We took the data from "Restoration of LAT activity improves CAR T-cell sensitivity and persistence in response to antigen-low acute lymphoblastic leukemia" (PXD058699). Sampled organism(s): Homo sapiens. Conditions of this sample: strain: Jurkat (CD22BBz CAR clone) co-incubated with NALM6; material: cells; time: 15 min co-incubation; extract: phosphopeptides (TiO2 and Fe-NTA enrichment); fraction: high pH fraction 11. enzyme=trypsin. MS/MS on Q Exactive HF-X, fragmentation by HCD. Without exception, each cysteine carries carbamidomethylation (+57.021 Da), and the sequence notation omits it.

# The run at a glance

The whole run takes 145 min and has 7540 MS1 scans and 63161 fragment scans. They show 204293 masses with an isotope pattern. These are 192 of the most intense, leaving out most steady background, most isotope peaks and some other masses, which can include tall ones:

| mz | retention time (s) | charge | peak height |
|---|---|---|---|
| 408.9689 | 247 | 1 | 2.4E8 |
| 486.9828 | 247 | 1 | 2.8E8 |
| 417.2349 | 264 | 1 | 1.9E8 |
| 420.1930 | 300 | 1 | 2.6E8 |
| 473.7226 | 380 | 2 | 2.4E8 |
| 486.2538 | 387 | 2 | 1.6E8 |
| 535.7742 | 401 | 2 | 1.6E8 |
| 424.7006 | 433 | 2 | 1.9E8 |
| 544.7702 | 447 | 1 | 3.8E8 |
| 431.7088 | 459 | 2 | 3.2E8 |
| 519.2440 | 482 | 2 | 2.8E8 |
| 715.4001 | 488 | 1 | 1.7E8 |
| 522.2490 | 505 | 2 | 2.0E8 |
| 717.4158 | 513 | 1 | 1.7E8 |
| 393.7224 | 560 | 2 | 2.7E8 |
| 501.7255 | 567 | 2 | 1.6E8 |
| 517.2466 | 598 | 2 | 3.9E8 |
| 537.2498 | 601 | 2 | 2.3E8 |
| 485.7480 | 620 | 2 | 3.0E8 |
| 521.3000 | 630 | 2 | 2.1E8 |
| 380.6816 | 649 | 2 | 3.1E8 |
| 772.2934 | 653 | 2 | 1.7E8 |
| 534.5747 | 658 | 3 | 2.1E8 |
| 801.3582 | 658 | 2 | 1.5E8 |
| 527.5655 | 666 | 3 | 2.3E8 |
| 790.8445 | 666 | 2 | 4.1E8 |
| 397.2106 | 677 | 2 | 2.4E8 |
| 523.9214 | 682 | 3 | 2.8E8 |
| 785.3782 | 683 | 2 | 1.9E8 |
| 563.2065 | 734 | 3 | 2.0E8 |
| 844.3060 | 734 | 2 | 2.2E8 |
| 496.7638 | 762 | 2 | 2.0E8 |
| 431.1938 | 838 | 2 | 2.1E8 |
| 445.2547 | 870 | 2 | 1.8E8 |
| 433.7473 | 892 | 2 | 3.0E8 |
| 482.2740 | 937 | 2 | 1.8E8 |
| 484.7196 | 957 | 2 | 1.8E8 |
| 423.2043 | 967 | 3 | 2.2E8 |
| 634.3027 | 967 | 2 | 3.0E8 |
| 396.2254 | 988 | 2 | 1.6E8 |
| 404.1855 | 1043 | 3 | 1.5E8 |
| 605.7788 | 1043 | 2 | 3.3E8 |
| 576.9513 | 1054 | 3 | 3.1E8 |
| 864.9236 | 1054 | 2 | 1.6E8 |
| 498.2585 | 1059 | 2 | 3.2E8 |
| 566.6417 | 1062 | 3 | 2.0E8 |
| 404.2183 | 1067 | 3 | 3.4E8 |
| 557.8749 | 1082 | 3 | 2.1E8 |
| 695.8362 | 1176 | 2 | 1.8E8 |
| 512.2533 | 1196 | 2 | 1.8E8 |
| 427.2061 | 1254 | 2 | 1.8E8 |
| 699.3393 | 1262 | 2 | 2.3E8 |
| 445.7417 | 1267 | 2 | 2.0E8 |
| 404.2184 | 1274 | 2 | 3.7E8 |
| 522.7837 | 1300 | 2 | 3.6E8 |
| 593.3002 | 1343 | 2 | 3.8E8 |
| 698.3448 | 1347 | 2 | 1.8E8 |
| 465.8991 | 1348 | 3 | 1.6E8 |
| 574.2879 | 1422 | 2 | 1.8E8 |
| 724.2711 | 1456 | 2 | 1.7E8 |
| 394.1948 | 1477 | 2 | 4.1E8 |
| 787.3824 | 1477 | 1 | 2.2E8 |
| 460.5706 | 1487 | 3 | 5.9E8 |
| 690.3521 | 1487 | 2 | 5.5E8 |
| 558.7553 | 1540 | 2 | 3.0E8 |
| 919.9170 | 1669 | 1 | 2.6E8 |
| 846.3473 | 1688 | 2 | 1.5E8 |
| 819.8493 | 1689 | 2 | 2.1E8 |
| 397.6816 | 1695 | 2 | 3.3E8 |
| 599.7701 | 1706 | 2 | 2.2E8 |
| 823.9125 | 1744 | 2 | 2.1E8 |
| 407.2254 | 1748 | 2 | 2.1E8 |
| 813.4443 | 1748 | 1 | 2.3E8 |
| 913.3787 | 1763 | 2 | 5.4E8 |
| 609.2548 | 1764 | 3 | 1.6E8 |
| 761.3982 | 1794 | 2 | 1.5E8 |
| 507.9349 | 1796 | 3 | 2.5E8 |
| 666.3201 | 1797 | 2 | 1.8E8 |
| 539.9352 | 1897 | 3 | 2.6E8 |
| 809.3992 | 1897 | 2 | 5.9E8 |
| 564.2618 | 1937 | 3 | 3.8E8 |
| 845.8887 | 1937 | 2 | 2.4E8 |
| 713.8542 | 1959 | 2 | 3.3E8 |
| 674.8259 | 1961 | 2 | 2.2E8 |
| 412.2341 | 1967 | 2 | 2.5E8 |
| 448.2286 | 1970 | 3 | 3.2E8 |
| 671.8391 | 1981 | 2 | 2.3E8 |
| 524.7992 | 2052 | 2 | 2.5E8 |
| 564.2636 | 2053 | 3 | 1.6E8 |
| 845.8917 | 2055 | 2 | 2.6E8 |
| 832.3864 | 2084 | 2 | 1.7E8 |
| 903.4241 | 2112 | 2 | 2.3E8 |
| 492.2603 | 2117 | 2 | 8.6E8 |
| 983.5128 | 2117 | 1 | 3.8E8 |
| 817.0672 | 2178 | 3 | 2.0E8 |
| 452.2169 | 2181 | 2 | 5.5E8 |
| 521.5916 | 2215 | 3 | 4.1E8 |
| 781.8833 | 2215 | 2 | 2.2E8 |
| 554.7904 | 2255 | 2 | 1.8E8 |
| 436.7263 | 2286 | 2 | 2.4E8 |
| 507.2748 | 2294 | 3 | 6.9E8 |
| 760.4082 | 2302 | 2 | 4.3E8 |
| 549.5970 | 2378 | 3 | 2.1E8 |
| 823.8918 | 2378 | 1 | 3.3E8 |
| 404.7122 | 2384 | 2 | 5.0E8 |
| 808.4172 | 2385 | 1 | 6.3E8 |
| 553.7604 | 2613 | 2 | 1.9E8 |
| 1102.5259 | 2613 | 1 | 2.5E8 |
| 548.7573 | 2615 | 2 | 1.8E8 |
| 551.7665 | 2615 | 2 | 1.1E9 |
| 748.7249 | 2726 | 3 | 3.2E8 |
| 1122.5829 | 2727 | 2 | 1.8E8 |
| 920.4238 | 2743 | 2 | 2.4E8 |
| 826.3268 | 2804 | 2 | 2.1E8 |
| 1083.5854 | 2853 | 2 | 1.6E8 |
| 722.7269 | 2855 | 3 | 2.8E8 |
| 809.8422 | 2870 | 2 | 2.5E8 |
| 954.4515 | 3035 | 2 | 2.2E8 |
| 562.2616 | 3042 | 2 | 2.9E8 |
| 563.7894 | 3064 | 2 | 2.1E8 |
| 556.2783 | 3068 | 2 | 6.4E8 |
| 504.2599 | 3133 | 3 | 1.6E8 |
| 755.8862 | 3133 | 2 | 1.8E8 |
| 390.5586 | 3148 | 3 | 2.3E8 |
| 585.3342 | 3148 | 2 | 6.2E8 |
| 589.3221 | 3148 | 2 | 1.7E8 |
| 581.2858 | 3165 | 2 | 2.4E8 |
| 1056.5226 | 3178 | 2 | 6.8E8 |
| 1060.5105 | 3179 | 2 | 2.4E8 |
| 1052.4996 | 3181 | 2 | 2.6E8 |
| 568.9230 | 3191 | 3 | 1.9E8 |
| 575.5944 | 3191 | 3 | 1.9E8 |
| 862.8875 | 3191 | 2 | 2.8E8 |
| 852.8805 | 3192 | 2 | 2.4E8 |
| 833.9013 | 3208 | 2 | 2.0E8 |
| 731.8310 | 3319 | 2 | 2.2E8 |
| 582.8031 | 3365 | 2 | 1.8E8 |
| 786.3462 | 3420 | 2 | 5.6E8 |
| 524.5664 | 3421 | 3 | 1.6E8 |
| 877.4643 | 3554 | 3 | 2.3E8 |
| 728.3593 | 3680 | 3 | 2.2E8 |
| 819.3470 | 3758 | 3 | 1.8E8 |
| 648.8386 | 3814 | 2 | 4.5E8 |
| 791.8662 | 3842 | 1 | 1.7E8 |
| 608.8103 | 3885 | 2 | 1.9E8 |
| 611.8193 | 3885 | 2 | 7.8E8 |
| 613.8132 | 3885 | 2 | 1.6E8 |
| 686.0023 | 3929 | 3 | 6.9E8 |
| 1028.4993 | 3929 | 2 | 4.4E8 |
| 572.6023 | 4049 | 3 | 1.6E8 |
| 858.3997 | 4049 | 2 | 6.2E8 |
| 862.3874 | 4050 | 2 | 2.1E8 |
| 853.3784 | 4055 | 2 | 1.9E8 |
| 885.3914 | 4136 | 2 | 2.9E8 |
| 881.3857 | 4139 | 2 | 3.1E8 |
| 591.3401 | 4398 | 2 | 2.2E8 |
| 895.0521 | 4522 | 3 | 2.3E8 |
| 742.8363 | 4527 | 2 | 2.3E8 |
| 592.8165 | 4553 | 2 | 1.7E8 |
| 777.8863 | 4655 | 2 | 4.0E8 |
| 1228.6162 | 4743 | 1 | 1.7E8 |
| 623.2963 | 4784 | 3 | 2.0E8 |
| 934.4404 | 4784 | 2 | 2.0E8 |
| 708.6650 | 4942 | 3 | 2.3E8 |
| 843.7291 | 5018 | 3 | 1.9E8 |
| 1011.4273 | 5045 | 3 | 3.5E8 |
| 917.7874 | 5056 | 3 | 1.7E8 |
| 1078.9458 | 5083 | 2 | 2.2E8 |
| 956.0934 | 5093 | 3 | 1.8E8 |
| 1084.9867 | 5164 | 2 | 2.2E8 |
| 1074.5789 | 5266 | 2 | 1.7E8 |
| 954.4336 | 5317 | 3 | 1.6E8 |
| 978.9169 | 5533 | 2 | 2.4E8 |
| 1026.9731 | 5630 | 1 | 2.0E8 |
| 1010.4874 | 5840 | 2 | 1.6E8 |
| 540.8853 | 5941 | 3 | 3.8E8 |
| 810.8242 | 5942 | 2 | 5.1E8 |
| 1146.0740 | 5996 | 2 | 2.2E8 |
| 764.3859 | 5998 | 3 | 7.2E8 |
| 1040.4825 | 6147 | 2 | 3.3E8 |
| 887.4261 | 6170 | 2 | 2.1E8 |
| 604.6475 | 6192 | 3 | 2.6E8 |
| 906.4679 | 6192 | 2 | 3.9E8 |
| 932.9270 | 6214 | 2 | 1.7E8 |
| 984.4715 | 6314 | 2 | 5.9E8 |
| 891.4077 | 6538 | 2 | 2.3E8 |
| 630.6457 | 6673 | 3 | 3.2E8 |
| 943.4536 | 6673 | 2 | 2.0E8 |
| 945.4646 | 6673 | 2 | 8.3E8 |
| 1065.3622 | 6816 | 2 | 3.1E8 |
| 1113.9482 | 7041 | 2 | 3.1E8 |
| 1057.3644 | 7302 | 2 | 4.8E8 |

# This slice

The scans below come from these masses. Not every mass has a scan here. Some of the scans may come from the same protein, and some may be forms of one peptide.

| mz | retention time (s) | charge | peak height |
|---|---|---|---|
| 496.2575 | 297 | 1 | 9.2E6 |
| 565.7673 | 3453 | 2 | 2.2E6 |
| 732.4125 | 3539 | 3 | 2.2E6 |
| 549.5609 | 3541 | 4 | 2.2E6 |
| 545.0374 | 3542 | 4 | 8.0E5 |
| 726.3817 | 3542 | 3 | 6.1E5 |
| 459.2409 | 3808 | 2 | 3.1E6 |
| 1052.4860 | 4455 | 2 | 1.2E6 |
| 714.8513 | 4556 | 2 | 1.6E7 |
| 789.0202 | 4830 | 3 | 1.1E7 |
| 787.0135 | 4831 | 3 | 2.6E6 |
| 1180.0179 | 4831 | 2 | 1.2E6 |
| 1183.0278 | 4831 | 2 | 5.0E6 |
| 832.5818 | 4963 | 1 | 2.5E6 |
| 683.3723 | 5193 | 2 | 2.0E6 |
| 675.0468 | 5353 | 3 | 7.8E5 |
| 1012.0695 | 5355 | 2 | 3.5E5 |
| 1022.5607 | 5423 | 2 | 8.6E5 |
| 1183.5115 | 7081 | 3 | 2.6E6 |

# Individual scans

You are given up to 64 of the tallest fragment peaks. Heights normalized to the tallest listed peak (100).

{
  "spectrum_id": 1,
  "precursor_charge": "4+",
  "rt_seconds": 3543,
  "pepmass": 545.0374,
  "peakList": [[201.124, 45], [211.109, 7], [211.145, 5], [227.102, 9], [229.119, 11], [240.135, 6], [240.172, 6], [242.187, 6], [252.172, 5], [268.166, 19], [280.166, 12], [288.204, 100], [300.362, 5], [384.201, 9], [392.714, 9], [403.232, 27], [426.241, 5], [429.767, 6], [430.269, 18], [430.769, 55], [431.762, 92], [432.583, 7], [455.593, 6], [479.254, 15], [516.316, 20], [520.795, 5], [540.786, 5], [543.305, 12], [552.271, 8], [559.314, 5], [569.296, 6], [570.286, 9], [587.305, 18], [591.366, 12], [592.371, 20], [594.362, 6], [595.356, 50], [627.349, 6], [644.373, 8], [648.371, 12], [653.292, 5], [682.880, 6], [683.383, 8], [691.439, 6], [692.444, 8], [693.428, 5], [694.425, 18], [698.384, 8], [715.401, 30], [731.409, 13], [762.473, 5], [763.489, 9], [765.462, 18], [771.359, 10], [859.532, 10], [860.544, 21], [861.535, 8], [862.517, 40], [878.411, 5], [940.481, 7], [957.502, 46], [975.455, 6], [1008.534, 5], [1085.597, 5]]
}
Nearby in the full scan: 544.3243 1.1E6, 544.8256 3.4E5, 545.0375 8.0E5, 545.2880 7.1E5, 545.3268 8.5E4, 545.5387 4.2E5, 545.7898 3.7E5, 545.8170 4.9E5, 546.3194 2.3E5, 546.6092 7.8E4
Peak identities: 288.204 = y2 | 957.502 = y8 | 715.401 = b6 | 403.232 = y3 | 516.316 = y4 | 587.305 = b5 | 479.254 = y8(2+) | 731.409 = y6 | 648.371 = y11(2+) | 543.305 = y9(2+) | 392.714 = b7-H3PO4(2+) | 683.383 = y12-H3PO4(2+) isotope | 644.373 = y5 | 432.583 = y11(3+) | 940.481 = y8-NH3 | 682.880 = y12-H3PO4(2+) | 627.349 = y5-NH3 | 240.135 = b2-H2O | 569.296 = b5-H2O | 559.314 = a5 | 1085.597 = y9 | 540.786 = precursor-NH3(4+)
Peptide candidates:
#1 KEESLKS[+79.9663]PLKPESQLDLR | secure, 99%

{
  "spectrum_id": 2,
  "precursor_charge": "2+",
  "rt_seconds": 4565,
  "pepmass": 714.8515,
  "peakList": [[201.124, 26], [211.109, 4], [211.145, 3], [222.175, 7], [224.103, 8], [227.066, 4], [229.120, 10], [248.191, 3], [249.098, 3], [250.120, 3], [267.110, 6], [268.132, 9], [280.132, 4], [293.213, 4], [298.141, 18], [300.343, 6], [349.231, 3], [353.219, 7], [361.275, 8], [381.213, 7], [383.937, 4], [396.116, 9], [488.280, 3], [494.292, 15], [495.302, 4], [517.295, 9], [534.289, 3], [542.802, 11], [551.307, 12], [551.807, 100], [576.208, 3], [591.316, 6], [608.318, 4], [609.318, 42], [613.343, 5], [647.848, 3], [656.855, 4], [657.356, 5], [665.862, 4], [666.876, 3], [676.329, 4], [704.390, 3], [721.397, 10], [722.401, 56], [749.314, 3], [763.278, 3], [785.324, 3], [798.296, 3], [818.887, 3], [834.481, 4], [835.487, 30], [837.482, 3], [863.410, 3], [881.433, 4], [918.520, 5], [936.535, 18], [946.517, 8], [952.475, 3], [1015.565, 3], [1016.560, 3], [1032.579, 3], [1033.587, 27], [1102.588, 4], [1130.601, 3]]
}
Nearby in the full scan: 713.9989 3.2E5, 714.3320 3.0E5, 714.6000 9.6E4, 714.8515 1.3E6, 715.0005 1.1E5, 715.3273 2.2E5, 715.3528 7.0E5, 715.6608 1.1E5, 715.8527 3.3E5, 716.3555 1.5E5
Peak identities: 551.807 = y11-H3PO4(2+) | 722.401 = y7 | 609.318 = y6 | 835.487 = y8 | 1033.587 = y10 | 201.124 = a2 | 298.141 = b3-H3PO4 | 936.535 = y9 | 494.292 = y5 | 229.120 = b2 | 517.295 = y10(2+) | 396.116 = b3 | 222.175 = y2 | 918.520 = y9-H2O | 293.213 = y3 | 211.109 = b2-H2O | 665.862 = precursor-H3PO4(2+) | 704.390 = y7-H2O | 576.208 = b5-H2O | 1016.560 = y10-NH3
Peptide candidates:
#1 DLS[+79.9663]PTLIDNSAAK[+4.0251] | secure, 99%

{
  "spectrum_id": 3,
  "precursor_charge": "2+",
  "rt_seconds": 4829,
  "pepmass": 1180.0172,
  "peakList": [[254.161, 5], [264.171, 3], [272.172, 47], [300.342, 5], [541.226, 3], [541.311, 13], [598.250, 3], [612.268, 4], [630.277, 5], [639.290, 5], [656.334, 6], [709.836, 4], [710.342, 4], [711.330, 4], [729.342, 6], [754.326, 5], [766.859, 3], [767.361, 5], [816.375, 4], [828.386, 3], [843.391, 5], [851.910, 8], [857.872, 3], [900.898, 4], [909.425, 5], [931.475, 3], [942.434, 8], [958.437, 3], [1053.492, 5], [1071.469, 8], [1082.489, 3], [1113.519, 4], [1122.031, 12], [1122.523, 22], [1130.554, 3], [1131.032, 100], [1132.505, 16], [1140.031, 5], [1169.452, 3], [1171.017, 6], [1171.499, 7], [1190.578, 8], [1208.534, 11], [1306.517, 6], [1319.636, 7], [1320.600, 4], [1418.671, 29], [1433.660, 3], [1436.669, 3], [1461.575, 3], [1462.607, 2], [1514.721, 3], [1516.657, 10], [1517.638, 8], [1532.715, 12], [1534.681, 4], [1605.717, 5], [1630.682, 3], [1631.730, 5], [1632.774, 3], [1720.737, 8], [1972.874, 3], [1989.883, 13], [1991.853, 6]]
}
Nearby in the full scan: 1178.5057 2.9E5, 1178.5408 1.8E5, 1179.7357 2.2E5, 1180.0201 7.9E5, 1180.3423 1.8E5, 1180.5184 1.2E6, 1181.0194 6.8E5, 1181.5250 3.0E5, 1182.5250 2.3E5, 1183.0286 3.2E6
Peak identities: 1131.032 = precursor-H3PO4(2+) | 272.172 = y2 | 1418.671 = y13-H3PO4 | 1989.883 = b20-H3PO4 | 541.311 = y5-H3PO4 | 1532.715 = y14-H3PO4 | 1208.534 = y11-H3PO4 | 1516.657 = y13 | 1190.578 = b12 | 942.434 = y9-H3PO4 | 851.910 = y16-H3PO4(2+) | 1071.469 = y10-H3PO4 | 1720.737 = b17 | 1171.499 = precursor-NH3(2+) | 1319.636 = b13 | 729.342 = b8 | 656.334 = y6-H3PO4 | 1306.517 = y11 | 1171.017 = precursor-H2O(2+) | 254.161 = y2-H2O | 754.326 = y6 | 639.290 = y5 | 909.425 = y17-H3PO4(2+) | 630.277 = b7 | 767.361 = y14-H3PO4(2+) isotope | 1605.717 = b16 | 843.391 = b9 | 710.342 = y13-H3PO4(2+) isotope | 711.330 = b8-H2O | 900.898 = y16(2+) | 709.836 = y13-H3PO4(2+) | 612.268 = b7-H2O | 1630.682 = y14 | 828.386 = y8-H3PO4 | 1433.660 = b14 | 541.226 = b6-H2O | 766.859 = y14-H3PO4(2+) | 1169.452 = y10
Peptide candidates:
#1 GSALDDAVNPLHENGDDSLS[+79.9663]PR | secure, 98%

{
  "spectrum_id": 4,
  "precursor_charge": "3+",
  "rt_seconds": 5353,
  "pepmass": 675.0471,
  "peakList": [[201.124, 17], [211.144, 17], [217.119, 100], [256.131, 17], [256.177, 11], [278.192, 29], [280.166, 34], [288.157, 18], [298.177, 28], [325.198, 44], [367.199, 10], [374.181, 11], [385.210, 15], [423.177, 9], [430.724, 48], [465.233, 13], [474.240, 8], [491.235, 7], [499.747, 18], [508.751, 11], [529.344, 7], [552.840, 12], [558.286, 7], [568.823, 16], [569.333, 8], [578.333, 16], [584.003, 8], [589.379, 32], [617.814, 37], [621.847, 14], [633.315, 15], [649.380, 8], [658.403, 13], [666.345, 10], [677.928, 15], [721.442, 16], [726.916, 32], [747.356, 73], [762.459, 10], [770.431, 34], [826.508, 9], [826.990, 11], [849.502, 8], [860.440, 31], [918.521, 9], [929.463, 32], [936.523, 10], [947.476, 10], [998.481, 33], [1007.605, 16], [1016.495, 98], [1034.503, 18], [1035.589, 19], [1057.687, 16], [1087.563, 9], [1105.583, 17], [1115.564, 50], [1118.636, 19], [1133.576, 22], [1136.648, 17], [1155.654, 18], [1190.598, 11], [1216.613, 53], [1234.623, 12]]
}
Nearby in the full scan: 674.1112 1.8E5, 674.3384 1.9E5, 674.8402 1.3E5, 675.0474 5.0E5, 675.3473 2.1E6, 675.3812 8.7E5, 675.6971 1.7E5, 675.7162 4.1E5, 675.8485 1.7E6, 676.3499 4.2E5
Peak identities: 770.431 = y14(2+) | 726.916 = y13(2+) | 589.379 = y5 | 278.192 = y2 | 1155.654 = y10 | 256.131 = b3-H2O | 1057.687 = y10-H3PO4 | 721.442 = y14-H3PO4(2+) | 578.333 = y10(2+) | 677.928 = y13-H3PO4(2+) | 621.847 = y11(2+) | 658.403 = y6-H3PO4 | 826.508 = y16-H3PO4(2+) | 584.003 = y16(3+) | 529.344 = y10-H3PO4(2+)
Peptide candidates:
#1 VSSPLSPLSPGIK[+4.0251]S[+79.9663]PTIPR[+6.0201] | probable, 90%

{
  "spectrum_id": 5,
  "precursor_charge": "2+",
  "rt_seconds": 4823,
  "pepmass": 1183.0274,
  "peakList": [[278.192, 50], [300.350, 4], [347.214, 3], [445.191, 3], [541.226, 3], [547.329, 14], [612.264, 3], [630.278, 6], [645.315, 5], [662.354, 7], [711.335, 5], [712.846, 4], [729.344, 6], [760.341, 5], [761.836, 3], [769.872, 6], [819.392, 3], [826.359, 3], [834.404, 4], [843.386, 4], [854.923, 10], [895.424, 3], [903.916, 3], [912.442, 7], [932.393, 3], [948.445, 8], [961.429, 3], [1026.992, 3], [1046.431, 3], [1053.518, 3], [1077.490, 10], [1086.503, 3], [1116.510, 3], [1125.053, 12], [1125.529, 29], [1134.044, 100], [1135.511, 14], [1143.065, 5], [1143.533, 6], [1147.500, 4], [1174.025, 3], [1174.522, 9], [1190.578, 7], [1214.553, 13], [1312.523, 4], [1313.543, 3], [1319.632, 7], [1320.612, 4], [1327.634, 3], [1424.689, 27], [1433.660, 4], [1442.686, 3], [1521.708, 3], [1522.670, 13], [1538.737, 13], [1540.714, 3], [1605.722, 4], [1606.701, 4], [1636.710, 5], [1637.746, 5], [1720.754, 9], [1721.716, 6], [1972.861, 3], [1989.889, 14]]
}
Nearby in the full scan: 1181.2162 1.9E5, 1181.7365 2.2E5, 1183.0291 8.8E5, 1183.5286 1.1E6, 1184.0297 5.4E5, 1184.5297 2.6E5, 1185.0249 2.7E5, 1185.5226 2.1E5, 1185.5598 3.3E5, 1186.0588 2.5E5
Relative to scan 3, the neutral mass is about 6.02 Da heavier. The peaks in common include scan 3's b7, b8, b9, b12, b13, b14, b16 and b17. Shifted by that mass: scan 3's y2 to 278.192, y5 to 645.315, y6 to 760.341, y11 to 1312.523, y13 to 1522.670.
Peak identities: 1134.044 = precursor-H3PO4(2+) | 278.192 = y2 | 1424.689 = y13-H3PO4 | 547.329 = y5-H3PO4 | 1989.889 = b20-H3PO4 | 1522.670 = y13 | 1538.737 = y14-H3PO4 | 1214.553 = y11-H3PO4 | 1077.490 = y10-H3PO4 | 854.923 = y16-H3PO4(2+) | 1174.522 = precursor-NH3(2+) | 1720.754 = b17 | 948.445 = y9-H3PO4 | 912.442 = y17-H3PO4(2+) | 1319.632 = b13 | 662.354 = y6-H3PO4 | 1190.578 = b12 | 729.344 = b8 | 769.872 = y14-H3PO4(2+) | 630.278 = b7 | 645.315 = y5 | 760.341 = y6 | 1636.710 = y14 | 711.335 = b8-H2O | 1605.722 = b16 | 1312.523 = y11 | 843.386 = b9 | 712.846 = y13-H3PO4(2+) | 1433.660 = b14 | 834.404 = y8-H3PO4 | 347.214 = y3-H3PO4 | 1174.025 = precursor-H2O(2+) | 932.393 = y8 | 612.264 = b7-H2O | 826.359 = b9-NH3 | 445.191 = y3 | 903.916 = y16(2+) | 1046.431 = y9 | 1327.634 = y12-H3PO4 | 961.429 = y17(2+) | 819.392 = y15-H3PO4(2+) | 1053.518 = b11 | 541.226 = b6-H2O | 761.836 = y13(2+)
Peptide candidates:
#1 GSALDDAVNPLHENGDDSLS[+79.9663]PR[+6.0201] | secure, 99%

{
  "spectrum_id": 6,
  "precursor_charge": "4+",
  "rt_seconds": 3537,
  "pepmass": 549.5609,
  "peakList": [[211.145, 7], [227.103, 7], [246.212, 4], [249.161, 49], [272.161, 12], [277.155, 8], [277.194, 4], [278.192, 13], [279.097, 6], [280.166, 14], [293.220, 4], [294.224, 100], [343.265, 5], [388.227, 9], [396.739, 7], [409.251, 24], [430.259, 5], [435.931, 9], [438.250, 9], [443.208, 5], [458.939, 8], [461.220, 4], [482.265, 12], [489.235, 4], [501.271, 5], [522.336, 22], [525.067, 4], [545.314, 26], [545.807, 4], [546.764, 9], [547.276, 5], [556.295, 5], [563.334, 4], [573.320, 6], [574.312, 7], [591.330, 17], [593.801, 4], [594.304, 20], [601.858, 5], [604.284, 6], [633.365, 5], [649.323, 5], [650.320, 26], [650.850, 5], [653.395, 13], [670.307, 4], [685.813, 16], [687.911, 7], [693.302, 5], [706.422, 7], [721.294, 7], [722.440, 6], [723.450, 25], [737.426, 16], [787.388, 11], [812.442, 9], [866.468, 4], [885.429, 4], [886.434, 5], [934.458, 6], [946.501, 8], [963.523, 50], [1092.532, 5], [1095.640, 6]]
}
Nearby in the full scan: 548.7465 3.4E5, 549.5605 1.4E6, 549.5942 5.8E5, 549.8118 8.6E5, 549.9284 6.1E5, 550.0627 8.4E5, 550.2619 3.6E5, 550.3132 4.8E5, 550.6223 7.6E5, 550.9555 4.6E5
Peak identities: 294.224 = y2 | 963.523 = y8 | 723.450 = b6 | 409.251 = y3 | 522.336 = y4 | 591.330 = b5 | 737.426 = y6 | 653.395 = y11(2+) | 482.265 = y8(2+) | 435.931 = y11(3+) | 946.501 = y8-NH3 | 706.422 = b6-NH3 | 687.911 = y12-H3PO4(2+) | 211.145 = int PL | 227.103 = int PE | 396.739 = b7-H3PO4(2+) | 573.320 = b5-H2O | 1095.640 = y9 | 343.265 = int PLK[+4.0251] | 633.365 = y5-NH3 | 866.468 = y7 | 670.307 = int PESQLD | 246.212 = int LK[+4.0251] | 525.067 = precursor-H3PO4(4+) | 563.334 = a5 | 461.220 = b4-NH3 | 277.194 = y2-NH3
Peptide candidates:
#1 K[+4.0251]EESLK[+4.0251]S[+79.9663]PLK[+4.0251]PESQLDLR[+6.0201] | secure, 99%

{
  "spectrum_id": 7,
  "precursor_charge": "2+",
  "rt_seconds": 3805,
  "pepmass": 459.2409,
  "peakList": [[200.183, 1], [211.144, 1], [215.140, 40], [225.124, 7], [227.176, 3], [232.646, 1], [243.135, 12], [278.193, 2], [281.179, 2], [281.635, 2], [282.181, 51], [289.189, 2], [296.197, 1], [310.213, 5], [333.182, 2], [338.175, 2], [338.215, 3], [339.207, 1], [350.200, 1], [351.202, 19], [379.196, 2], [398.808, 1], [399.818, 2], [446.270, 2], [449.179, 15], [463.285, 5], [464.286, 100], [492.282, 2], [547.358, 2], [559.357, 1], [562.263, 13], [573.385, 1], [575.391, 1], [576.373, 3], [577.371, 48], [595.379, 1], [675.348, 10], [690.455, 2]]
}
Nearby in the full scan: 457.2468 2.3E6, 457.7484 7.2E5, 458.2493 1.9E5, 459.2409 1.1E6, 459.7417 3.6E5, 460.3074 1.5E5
Peak identities: 464.286 = y4-H3PO4 | 282.181 = y2 | 577.371 = y5-H3PO4 | 215.140 = a2 | 562.263 = y4 | 243.135 = b2 | 675.348 = y5 | 225.124 = b2-H2O | 227.176 = int II | 281.635 = y4(2+) | 289.189 = y5-H3PO4(2+) | 690.455 = y6-H3PO4 | 338.175 = y5(2+) | 232.646 = y4-H3PO4(2+)
Peptide candidates:
#1 EIIS[+79.9663]LMK[+4.0251] | probable, 95%

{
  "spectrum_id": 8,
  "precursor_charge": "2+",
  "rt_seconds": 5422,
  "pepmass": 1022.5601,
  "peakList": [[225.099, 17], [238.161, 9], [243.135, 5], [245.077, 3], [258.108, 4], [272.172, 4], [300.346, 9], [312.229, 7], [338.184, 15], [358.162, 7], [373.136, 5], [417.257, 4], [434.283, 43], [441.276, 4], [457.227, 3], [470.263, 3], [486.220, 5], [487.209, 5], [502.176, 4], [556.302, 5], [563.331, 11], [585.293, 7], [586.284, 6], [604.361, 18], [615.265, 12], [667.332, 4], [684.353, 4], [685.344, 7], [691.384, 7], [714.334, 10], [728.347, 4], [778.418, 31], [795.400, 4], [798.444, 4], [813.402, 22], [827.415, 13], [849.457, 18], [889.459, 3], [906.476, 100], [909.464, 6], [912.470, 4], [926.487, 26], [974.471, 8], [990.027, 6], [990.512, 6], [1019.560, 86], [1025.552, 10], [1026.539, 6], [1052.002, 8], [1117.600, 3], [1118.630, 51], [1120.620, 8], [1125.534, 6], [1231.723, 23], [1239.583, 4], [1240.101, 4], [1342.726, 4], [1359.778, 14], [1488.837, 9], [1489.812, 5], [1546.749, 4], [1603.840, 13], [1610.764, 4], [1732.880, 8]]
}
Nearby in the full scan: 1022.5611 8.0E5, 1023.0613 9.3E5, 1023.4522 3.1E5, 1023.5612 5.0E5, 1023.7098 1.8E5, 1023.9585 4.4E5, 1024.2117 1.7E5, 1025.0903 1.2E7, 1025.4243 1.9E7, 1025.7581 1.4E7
Peak identities: 906.476 = y9 | 1019.560 = y10 | 1118.630 = y11 | 434.283 = y4 | 778.418 = y7 | 926.487 = b8 | 1231.723 = y12 | 813.402 = b7 | 849.457 = y8 | 1359.778 = y13 | 1603.840 = y15 | 563.331 = y5 | 1025.552 = b9 | 1488.837 = y14 | 238.161 = y2 | 1732.880 = y16 | 1120.620 = b10-H2O | 685.344 = b6 | 691.384 = y6 | 358.162 = int IED | 312.229 = b3 | 909.464 = b8-NH3 | 556.302 = b5 | 243.135 = int IE | 486.220 = int DEQL | 373.136 = int DEQ | 487.209 = int IEDE | 1342.726 = y13-NH3 | 258.108 = int EQ | 417.257 = y4-NH3 | 441.276 = b4 | 795.400 = b7-H2O | 667.332 = b6-H2O | 245.077 = int ED | 470.263 = int EQLV | 889.459 = y9-NH3 | 457.227 = int VIED
Peptide candidates:
#1 VVIEDEQLVLGASQEPVGR[+6.0201] | secure, 99%

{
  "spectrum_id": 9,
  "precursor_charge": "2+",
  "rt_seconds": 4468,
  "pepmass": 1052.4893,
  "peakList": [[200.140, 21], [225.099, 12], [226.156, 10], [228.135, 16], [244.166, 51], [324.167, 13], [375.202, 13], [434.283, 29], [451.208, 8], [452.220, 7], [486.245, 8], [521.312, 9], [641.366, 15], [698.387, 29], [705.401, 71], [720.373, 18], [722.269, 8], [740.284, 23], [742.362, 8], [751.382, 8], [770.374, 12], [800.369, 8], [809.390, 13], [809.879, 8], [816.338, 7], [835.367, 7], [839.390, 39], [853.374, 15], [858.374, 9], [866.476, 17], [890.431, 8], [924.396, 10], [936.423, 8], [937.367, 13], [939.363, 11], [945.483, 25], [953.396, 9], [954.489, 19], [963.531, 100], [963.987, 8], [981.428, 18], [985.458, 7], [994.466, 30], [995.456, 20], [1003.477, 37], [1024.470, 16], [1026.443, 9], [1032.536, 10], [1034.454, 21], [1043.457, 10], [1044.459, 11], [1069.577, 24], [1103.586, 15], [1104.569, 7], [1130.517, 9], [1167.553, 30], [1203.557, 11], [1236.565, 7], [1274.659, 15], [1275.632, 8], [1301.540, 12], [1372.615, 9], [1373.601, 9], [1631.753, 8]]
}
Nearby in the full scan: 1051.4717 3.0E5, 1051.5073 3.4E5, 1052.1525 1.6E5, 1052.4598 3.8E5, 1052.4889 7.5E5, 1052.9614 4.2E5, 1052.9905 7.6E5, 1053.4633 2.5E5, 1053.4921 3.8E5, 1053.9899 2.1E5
Peak identities: 963.531 = y10 | 244.166 = y2 | 698.387 = y7 | 200.140 = a2 | 866.476 = y9 | 228.135 = b2 | 1103.586 = y12-H3PO4 | 1274.659 = y14-H3PO4 | 641.366 = y6 | 375.202 = b3 | 226.156 = y2-H2O | 1043.457 = precursor-NH3(2+) | 1032.536 = y11-H3PO4 | 1372.615 = y14 | 1130.517 = y11 | 1236.565 = b12-H3PO4
Peptide candidates:
#1 NLFNNQGNAS[+79.9663]PPAGPSNVPK isolated at M+1 | favoured, 65%
#2 NLFNNQGN[+0.9840]AS[+79.9663]PPAGPSNVPK | outside chance, 10%
#3 NLFN[+0.9840]NQGNAS[+79.9663]PPAGPSNVPK | outside chance, 10%
#4 NLFNN[+0.9840]QGNAS[+79.9663]PPAGPSNVPK | outside chance, 10%
A deamidated peptide is hard to tell from a heavier isotope of the unmodified one.

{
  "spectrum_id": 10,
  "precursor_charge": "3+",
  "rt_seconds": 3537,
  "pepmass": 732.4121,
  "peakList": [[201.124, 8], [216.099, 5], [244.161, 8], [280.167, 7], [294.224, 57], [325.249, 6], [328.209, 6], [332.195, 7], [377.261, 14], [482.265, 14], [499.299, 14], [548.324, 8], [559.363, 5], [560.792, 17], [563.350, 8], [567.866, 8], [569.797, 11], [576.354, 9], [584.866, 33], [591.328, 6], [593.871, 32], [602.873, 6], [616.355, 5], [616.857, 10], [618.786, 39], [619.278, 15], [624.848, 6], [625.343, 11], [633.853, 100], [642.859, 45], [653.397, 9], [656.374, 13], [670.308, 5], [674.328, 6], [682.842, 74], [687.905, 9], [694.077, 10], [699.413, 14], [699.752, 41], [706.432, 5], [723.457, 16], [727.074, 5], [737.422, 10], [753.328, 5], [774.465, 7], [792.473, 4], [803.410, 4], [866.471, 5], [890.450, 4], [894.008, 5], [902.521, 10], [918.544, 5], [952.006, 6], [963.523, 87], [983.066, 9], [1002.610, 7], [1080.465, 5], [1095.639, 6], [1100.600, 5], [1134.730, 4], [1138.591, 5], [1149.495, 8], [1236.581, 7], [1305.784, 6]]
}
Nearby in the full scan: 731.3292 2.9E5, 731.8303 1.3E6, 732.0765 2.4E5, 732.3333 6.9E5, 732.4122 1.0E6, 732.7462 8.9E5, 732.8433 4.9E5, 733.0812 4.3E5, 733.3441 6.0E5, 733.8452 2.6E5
The same neutral mass as scan 6, in a different charge state and at about the same time. Shared peaks include scan 6's b6, y2, y6, y7, y8, y8(2+), y9 and y11(2+).
Peak identities: 963.523 = y8 | 294.224 = y2 | 699.752 = precursor-H3PO4(3+) | 723.457 = b6 | 482.265 = y8(2+) | 656.374 = b11-H2O(2+) | 616.857 = b10(2+) | 902.521 = b16-H3PO4(2+) | 737.422 = y6 | 687.905 = y12-H3PO4(2+) | 653.397 = y11(2+) | 983.066 = y17-H3PO4(2+) | 567.866 = b10-H3PO4(2+) | 548.324 = y9(2+) | 244.161 = b2-H2O | 1002.610 = b9-H3PO4 | 591.328 = b5 | 1095.639 = y9 | 1305.784 = y11 | 706.432 = b6-NH3 | 670.308 = int PESQLD | 1100.600 = b9 | 894.008 = b15(2+) | 918.544 = y16-H3PO4(2+) | 866.471 = y7 | 890.450 = b7 | 1134.730 = b10-H3PO4 | 792.473 = b7-H3PO4
Peptide candidates:
#1 K[+4.0251]EESLK[+4.0251]S[+79.9663]PLK[+4.0251]PESQLDLR[+6.0201] | secure, 99%

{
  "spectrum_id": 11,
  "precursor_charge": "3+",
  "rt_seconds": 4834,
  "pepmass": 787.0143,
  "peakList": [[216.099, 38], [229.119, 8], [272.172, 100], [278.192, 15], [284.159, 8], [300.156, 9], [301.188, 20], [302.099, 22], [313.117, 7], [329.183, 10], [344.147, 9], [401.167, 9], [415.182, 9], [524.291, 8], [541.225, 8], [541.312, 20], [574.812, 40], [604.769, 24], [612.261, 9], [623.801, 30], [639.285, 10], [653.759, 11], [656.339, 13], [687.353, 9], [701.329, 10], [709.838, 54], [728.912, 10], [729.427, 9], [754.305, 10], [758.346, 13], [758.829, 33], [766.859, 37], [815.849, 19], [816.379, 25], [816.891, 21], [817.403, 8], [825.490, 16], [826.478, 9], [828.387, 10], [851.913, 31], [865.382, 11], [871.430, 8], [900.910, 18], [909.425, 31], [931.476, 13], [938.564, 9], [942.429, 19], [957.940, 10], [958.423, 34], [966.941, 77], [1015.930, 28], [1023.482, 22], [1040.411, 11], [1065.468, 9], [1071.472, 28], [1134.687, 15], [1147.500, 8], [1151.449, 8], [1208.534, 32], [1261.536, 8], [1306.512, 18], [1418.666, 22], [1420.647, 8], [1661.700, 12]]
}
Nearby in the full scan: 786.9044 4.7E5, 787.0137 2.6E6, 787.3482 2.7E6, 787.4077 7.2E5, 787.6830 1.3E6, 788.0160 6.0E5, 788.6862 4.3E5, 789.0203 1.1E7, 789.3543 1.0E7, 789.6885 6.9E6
Same neutral mass as scan 3, at another charge and at about the same time. Shared peaks include scan 3's y2, y5, y11 and y16(2+).
Peak identities: 272.172 = y2 | 966.941 = y18-H3PO4(2+) | 709.838 = y13-H3PO4(2+) | 216.099 = b3 | 766.859 = y14-H3PO4(2+) | 958.423 = y17(2+) | 758.829 = y13(2+) | 1208.534 = y11-H3PO4 | 909.425 = y17-H3PO4(2+) | 851.913 = y16-H3PO4(2+) | 1071.472 = y10-H3PO4 | 1015.930 = y18(2+) | 604.769 = y11-H3PO4(2+) | 1418.666 = y13-H3PO4 | 1023.482 = y19-H3PO4(2+) | 302.099 = int DDA | 301.188 = a4 | 541.312 = y5-H3PO4 | 815.849 = y14(2+) | 942.429 = y9-H3PO4 | 1306.512 = y11 | 900.910 = y16(2+) | 656.339 = y6-H3PO4 | 865.382 = y15(2+) | 653.759 = y11(2+) | 1040.411 = y9 | 329.183 = b4 | 828.387 = y8-H3PO4 | 639.285 = y5 | 612.261 = b7-H2O | 401.167 = int DDAV | 344.147 = int LDD | 300.156 = int ALD | 415.182 = int ALDD | 1151.449 = y10-H2O | 229.119 = int LD | 541.225 = b6-H2O
Peptide candidates:
#1 GSALDDAVNPLHENGDDSLS[+79.9663]PR | probable, 90%
#2 GSALDDAVNPLHENGDDS[+79.9663]LSPR | outside chance, 5%
The fragments leave the site open.

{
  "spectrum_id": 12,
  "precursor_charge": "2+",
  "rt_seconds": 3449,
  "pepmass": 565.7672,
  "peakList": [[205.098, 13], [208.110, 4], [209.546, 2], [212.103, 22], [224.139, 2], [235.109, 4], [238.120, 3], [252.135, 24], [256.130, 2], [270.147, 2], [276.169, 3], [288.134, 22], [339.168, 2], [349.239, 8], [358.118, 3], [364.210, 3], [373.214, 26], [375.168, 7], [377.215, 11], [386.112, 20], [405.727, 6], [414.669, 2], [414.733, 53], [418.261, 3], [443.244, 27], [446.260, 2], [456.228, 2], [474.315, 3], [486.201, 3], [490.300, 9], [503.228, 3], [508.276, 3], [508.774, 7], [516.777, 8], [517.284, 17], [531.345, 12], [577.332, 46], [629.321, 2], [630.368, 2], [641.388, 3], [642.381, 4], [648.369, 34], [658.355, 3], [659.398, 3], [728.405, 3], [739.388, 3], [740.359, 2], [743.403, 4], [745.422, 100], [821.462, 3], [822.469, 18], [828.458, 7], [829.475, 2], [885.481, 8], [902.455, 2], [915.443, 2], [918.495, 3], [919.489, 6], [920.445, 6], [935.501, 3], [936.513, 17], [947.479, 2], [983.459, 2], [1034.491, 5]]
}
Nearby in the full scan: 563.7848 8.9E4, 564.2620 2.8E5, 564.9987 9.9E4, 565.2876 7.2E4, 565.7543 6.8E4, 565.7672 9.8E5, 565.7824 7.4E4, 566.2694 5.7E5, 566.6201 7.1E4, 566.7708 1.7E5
Peak identities: 745.422 = y7 | 414.733 = y8-H3PO4(2+) | 577.332 = y5 | 648.369 = y6 | 443.244 = y9-H3PO4(2+) | 373.214 = y7(2+) | 288.134 = b3-H3PO4 | 386.112 = b3 | 205.098 = b2 | 377.215 = y3 | 490.300 = y4 | 885.481 = y9-H3PO4 | 516.777 = precursor-H3PO4(2+) | 828.458 = y8-H3PO4 | 364.210 = y7-H2O(2+) | 238.120 = int PAS-H2O | 276.169 = y2 | 358.118 = a3 | 256.130 = int PAS | 983.459 = y9 | 456.228 = b5-H3PO4
Peptide candidates:
#1 FGT[+79.9663]PASLTTR | secure, 99%

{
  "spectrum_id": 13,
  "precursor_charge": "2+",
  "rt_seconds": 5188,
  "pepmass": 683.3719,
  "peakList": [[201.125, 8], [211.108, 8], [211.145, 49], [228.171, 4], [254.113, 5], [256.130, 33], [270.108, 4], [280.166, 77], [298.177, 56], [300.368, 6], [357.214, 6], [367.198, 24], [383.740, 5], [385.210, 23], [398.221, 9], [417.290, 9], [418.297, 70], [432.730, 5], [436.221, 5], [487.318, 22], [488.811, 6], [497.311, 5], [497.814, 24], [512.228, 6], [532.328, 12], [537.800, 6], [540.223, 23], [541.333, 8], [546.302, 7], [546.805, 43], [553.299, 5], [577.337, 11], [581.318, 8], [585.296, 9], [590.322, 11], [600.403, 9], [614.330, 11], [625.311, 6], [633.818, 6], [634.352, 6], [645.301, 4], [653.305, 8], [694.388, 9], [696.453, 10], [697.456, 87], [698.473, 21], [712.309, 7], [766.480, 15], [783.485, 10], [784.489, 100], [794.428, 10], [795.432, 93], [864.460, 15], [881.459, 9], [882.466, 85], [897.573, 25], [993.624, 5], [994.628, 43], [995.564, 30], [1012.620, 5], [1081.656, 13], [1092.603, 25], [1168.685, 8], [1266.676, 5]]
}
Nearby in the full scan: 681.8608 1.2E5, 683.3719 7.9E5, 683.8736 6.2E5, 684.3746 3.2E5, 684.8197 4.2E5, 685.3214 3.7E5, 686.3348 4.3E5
Peak identities: 784.489 = y8-H3PO4 | 795.432 = y7 | 697.456 = y7-H3PO4 | 882.466 = y8 | 280.166 = int SPL-H2O | 418.297 = y4 | 298.177 = int SPL | 211.145 = int PL | 546.805 = y10(2+) | 994.628 = y10-H3PO4 | 256.130 = b3-H2O | 1092.603 = y10 | 897.573 = y9-H3PO4 | 497.814 = y10-H3PO4(2+) | 385.210 = int SSPL | 487.318 = y5-H3PO4 | 864.460 = y8-H2O | 1081.656 = y11-H3PO4 | 590.322 = y11(2+) | 585.296 = y5 | 398.221 = y7(2+) | 600.403 = y6-H3PO4 | 581.318 = y11-H2O(2+) | 541.333 = y11-H3PO4(2+) | 1168.685 = y12-H3PO4 | 201.125 = int LS | 537.800 = y10-H2O(2+) | 432.730 = y8-H2O(2+) | 553.299 = b6-H2O | 1266.676 = y12 | 645.301 = int PLS[+79.9663]PGI
Peptide candidates:
#1 VSSPLSPLS[+79.9663]PGIK[+4.0251] | secure, 99%

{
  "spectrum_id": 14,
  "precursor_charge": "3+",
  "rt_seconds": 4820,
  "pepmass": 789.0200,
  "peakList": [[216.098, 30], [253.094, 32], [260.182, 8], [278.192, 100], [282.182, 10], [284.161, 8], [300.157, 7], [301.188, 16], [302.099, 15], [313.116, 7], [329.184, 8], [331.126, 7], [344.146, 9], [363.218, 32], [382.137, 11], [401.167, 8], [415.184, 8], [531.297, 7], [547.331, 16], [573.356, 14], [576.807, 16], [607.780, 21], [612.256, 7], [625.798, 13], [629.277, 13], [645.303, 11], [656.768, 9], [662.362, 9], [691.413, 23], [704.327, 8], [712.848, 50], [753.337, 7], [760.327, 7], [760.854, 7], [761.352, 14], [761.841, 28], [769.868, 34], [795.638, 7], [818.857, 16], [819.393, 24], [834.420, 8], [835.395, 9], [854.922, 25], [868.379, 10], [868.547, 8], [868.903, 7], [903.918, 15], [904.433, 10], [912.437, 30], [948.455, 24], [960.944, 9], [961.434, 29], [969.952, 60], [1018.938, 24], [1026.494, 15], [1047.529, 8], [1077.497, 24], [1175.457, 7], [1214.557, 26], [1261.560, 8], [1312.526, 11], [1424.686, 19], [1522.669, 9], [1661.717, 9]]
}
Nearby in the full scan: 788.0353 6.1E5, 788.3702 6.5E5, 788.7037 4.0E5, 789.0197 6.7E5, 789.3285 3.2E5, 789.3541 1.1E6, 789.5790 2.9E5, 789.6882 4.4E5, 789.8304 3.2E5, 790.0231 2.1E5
The same neutral mass as scan 5, in a different charge state and at about the same time. Shared peaks include that scan's y2, y5, y6, y11, y13, y13(2+), y16(2+) and y17(2+).
Peak identities: 278.192 = y2 | 969.952 = y18-H3PO4(2+) | 712.848 = y13-H3PO4(2+) | 769.868 = y14-H3PO4(2+) | 912.437 = y17-H3PO4(2+) | 216.098 = b3 | 961.434 = y17(2+) | 761.841 = y13(2+) | 1214.557 = y11-H3PO4 | 854.922 = y16-H3PO4(2+) | 948.455 = y9-H3PO4 | 819.393 = y15-H3PO4(2+) | 1018.938 = y18(2+) | 1077.497 = y10-H3PO4 | 607.780 = y11-H3PO4(2+) | 1424.686 = y13-H3PO4 | 547.331 = y5-H3PO4 | 818.857 = y14(2+) | 301.188 = a4 | 302.099 = int DDA | 903.918 = y16(2+) | 1026.494 = y19-H3PO4(2+) | 645.303 = y5 | 1312.526 = y11 | 868.379 = y15(2+) | 1522.669 = y13 | 662.362 = y6-H3PO4 | 656.768 = y11(2+) | 344.146 = int LDD | 960.944 = b19(2+) | 260.182 = y2-H2O | 834.420 = y8-H3PO4 | 401.167 = int DDAV | 329.184 = b4 | 415.184 = int ALDD | 753.337 = y13-NH3(2+) | 612.256 = b7-H2O | 760.327 = y6 | 300.157 = int ALD | 1175.457 = y10
Peptide candidates:
#1 GSALDDAVNPLHENGDDSLS[+79.9663]PR[+6.0201] | probable, 95%
#2 GSALDDAVNPLHENGDDS[+79.9663]LSPR[+6.0201] | outside chance, 5%
The fragments leave the site open.

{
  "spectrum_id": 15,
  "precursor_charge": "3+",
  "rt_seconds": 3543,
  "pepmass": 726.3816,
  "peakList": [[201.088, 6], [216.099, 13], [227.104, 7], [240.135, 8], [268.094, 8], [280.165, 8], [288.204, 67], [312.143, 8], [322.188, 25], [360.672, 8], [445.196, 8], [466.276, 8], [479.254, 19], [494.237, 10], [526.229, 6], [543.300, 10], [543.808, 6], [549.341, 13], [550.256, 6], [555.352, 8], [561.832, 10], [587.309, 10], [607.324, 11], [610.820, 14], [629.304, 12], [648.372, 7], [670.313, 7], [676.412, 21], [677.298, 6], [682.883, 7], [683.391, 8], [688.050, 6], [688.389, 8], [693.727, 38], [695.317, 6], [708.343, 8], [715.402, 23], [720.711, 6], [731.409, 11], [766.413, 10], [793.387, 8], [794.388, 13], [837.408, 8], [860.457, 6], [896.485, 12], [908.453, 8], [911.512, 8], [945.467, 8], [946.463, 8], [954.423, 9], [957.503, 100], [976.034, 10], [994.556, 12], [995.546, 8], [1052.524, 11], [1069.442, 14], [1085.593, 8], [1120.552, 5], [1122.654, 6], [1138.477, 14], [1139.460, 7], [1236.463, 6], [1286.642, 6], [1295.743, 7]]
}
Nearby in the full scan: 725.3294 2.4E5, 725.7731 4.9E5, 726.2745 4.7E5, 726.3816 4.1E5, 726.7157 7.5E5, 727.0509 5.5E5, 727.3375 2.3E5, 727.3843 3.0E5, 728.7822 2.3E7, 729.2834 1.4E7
Same neutral mass as scan 1, at another charge and at about the same time. Shared peaks include scan 1's b6, y2, y6, y8, y8(2+), y9, y9(2+) and y11(2+).
Peak identities: 957.503 = y8 | 288.204 = y2 | 693.727 = precursor-H3PO4(3+) | 715.402 = b6 | 479.254 = y8(2+) | 610.820 = b10(2+) | 216.099 = int SQ | 896.485 = b16-H3PO4(2+) | 994.556 = b9-H3PO4 | 731.409 = y6 | 976.034 = y17-H3PO4(2+) | 587.309 = b5 | 543.300 = y9(2+) | 561.832 = b10-H3PO4(2+) | 683.391 = y12-H3PO4(2+) isotope | 911.512 = y16-H3PO4(2+) | 945.467 = b16(2+) | 1085.593 = y9 | 240.135 = b2-H2O | 227.104 = int PE | 682.883 = y12-H3PO4(2+) | 648.372 = y11(2+) | 1295.743 = y11 | 1122.654 = b10-H3PO4 | 720.711 = precursor-NH3(3+) | 860.457 = y7
Peptide candidates:
#1 KEESLKS[+79.9663]PLKPESQLDLR | secure, 99%

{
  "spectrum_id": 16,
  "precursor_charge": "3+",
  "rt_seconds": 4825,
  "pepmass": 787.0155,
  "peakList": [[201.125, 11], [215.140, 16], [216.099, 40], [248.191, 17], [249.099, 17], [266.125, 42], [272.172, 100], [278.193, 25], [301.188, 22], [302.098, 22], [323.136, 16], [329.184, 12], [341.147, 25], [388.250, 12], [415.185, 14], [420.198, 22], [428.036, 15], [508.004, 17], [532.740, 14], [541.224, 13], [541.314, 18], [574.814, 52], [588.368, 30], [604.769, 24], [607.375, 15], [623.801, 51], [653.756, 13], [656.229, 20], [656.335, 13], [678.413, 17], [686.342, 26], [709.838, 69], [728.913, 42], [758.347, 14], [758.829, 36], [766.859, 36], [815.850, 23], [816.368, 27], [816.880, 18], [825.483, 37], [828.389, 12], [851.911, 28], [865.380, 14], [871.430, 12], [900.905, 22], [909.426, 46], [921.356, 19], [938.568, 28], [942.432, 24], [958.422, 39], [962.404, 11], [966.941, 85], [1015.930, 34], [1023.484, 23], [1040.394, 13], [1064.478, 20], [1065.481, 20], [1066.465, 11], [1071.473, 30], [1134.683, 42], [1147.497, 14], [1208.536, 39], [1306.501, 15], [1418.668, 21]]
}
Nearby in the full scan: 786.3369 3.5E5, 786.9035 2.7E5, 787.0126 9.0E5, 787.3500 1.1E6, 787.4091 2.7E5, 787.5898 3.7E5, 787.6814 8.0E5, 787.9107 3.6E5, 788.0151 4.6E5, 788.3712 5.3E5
The same precursor as scan 11 and at about the same time. Shared peaks include that scan's y11, y11(2+), y13(2+), y14(2+), y15(2+), y16(2+), y17(2+) and y18(2+).
Peak identities: 272.172 = y2 | 966.941 = y18-H3PO4(2+) | 709.838 = y13-H3PO4(2+) | 909.426 = y17-H3PO4(2+) | 216.099 = b3 | 958.422 = y17(2+) | 1208.536 = y11-H3PO4 | 758.829 = y13(2+) | 766.859 = y14-H3PO4(2+) | 1015.930 = y18(2+) | 1071.473 = y10-H3PO4 | 851.911 = y16-H3PO4(2+) | 604.769 = y11-H3PO4(2+) | 942.432 = y9-H3PO4 | 815.850 = y14(2+) | 1023.484 = y19-H3PO4(2+) | 301.188 = a4 | 302.098 = int DDA | 900.905 = y16(2+) | 1418.668 = y13-H3PO4 | 541.314 = y5-H3PO4 | 1306.501 = y11 | 415.185 = int ALDD | 865.380 = y15(2+) | 653.756 = y11(2+) | 656.335 = y6-H3PO4 | 541.224 = b6-H2O | 828.389 = y8-H3PO4 | 329.184 = b4 | 201.125 = int SL
Peptide candidates:
#1 GSALDDAVNPLHENGDDSLS[+79.9663]PR | favoured, 80%
#2 GSALDDAVNPLHENGDDS[+79.9663]LSPR | outside chance, 15%
The fragments leave the site open.

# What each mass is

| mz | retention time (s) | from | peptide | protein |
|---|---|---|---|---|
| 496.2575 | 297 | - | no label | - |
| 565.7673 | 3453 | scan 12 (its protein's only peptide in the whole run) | FGT[+79.9663]PASLTTR | FYB1 (rests on one peptide) |
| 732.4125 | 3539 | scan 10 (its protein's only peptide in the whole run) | K[+4.0251]EESLK[+4.0251]S[+79.9663]PLK[+4.0251]PESQLDLR[+6.0201] | PARP2 (rests on one peptide) |
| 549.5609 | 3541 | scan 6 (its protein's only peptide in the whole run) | K[+4.0251]EESLK[+4.0251]S[+79.9663]PLK[+4.0251]PESQLDLR[+6.0201] | PARP2 (rests on one peptide) |
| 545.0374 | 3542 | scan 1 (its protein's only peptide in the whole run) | KEESLKS[+79.9663]PLKPESQLDLR | PARP2 (rests on one peptide) |
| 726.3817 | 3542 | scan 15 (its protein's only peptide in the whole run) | KEESLKS[+79.9663]PLKPESQLDLR | PARP2 (rests on one peptide) |
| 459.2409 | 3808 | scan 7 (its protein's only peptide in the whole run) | EIIS[+79.9663]LMK[+4.0251] | RIPK1 (rests on one peptide) |
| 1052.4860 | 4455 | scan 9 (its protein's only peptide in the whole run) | NLFNNQGNAS[+79.9663]PPAGPSNVPK isolated at M+1 (uncertain) | FYB1 (rests on one peptide) |
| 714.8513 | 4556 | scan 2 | DLS[+79.9663]PTLIDNSAAK[+4.0251] | CTTNBP2NL |
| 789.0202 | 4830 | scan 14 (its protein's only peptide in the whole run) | GSALDDAVNPLHENGDDSLS[+79.9663]PR[+6.0201] (site uncertain) | PHF20 (rests on one peptide) |
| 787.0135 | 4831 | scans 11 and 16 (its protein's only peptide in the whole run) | GSALDDAVNPLHENGDDSLS[+79.9663]PR (site uncertain) | PHF20 (rests on one peptide) |
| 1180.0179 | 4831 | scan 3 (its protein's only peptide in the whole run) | GSALDDAVNPLHENGDDSLS[+79.9663]PR | PHF20 (rests on one peptide) |
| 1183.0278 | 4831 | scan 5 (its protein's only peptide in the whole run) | GSALDDAVNPLHENGDDSLS[+79.9663]PR[+6.0201] | PHF20 (rests on one peptide) |
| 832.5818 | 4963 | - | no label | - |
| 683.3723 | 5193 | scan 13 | VSSPLSPLS[+79.9663]PGIK[+4.0251] | CTTNBP2NL |
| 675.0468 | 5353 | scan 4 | VSSPLSPLSPGIK[+4.0251]S[+79.9663]PTIPR[+6.0201] | CTTNBP2NL |
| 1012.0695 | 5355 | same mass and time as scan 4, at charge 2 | VSSPLSPLSPGIK[+4.0251]S[+79.9663]PTIPR[+6.0201] | CTTNBP2NL |
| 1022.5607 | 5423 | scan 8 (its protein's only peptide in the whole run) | VVIEDEQLVLGASQEPVGR[+6.0201] | TWF2 (rests on one peptide) |
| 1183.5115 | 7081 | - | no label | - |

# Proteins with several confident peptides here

- Scans 2, 4 and 13: 3 peptides of CTTNBP2 N-terminal-like protein (CTTNBP2NL, Q9P2B4). These scans cover residues 486-498 and 555-573 of its 639 residues.
- Scans 9 and 12: 2 peptides of FYN-binding protein 1 (FYB1, O15117). These scans cover residues 37-56 and 92-101 of its 783 residues.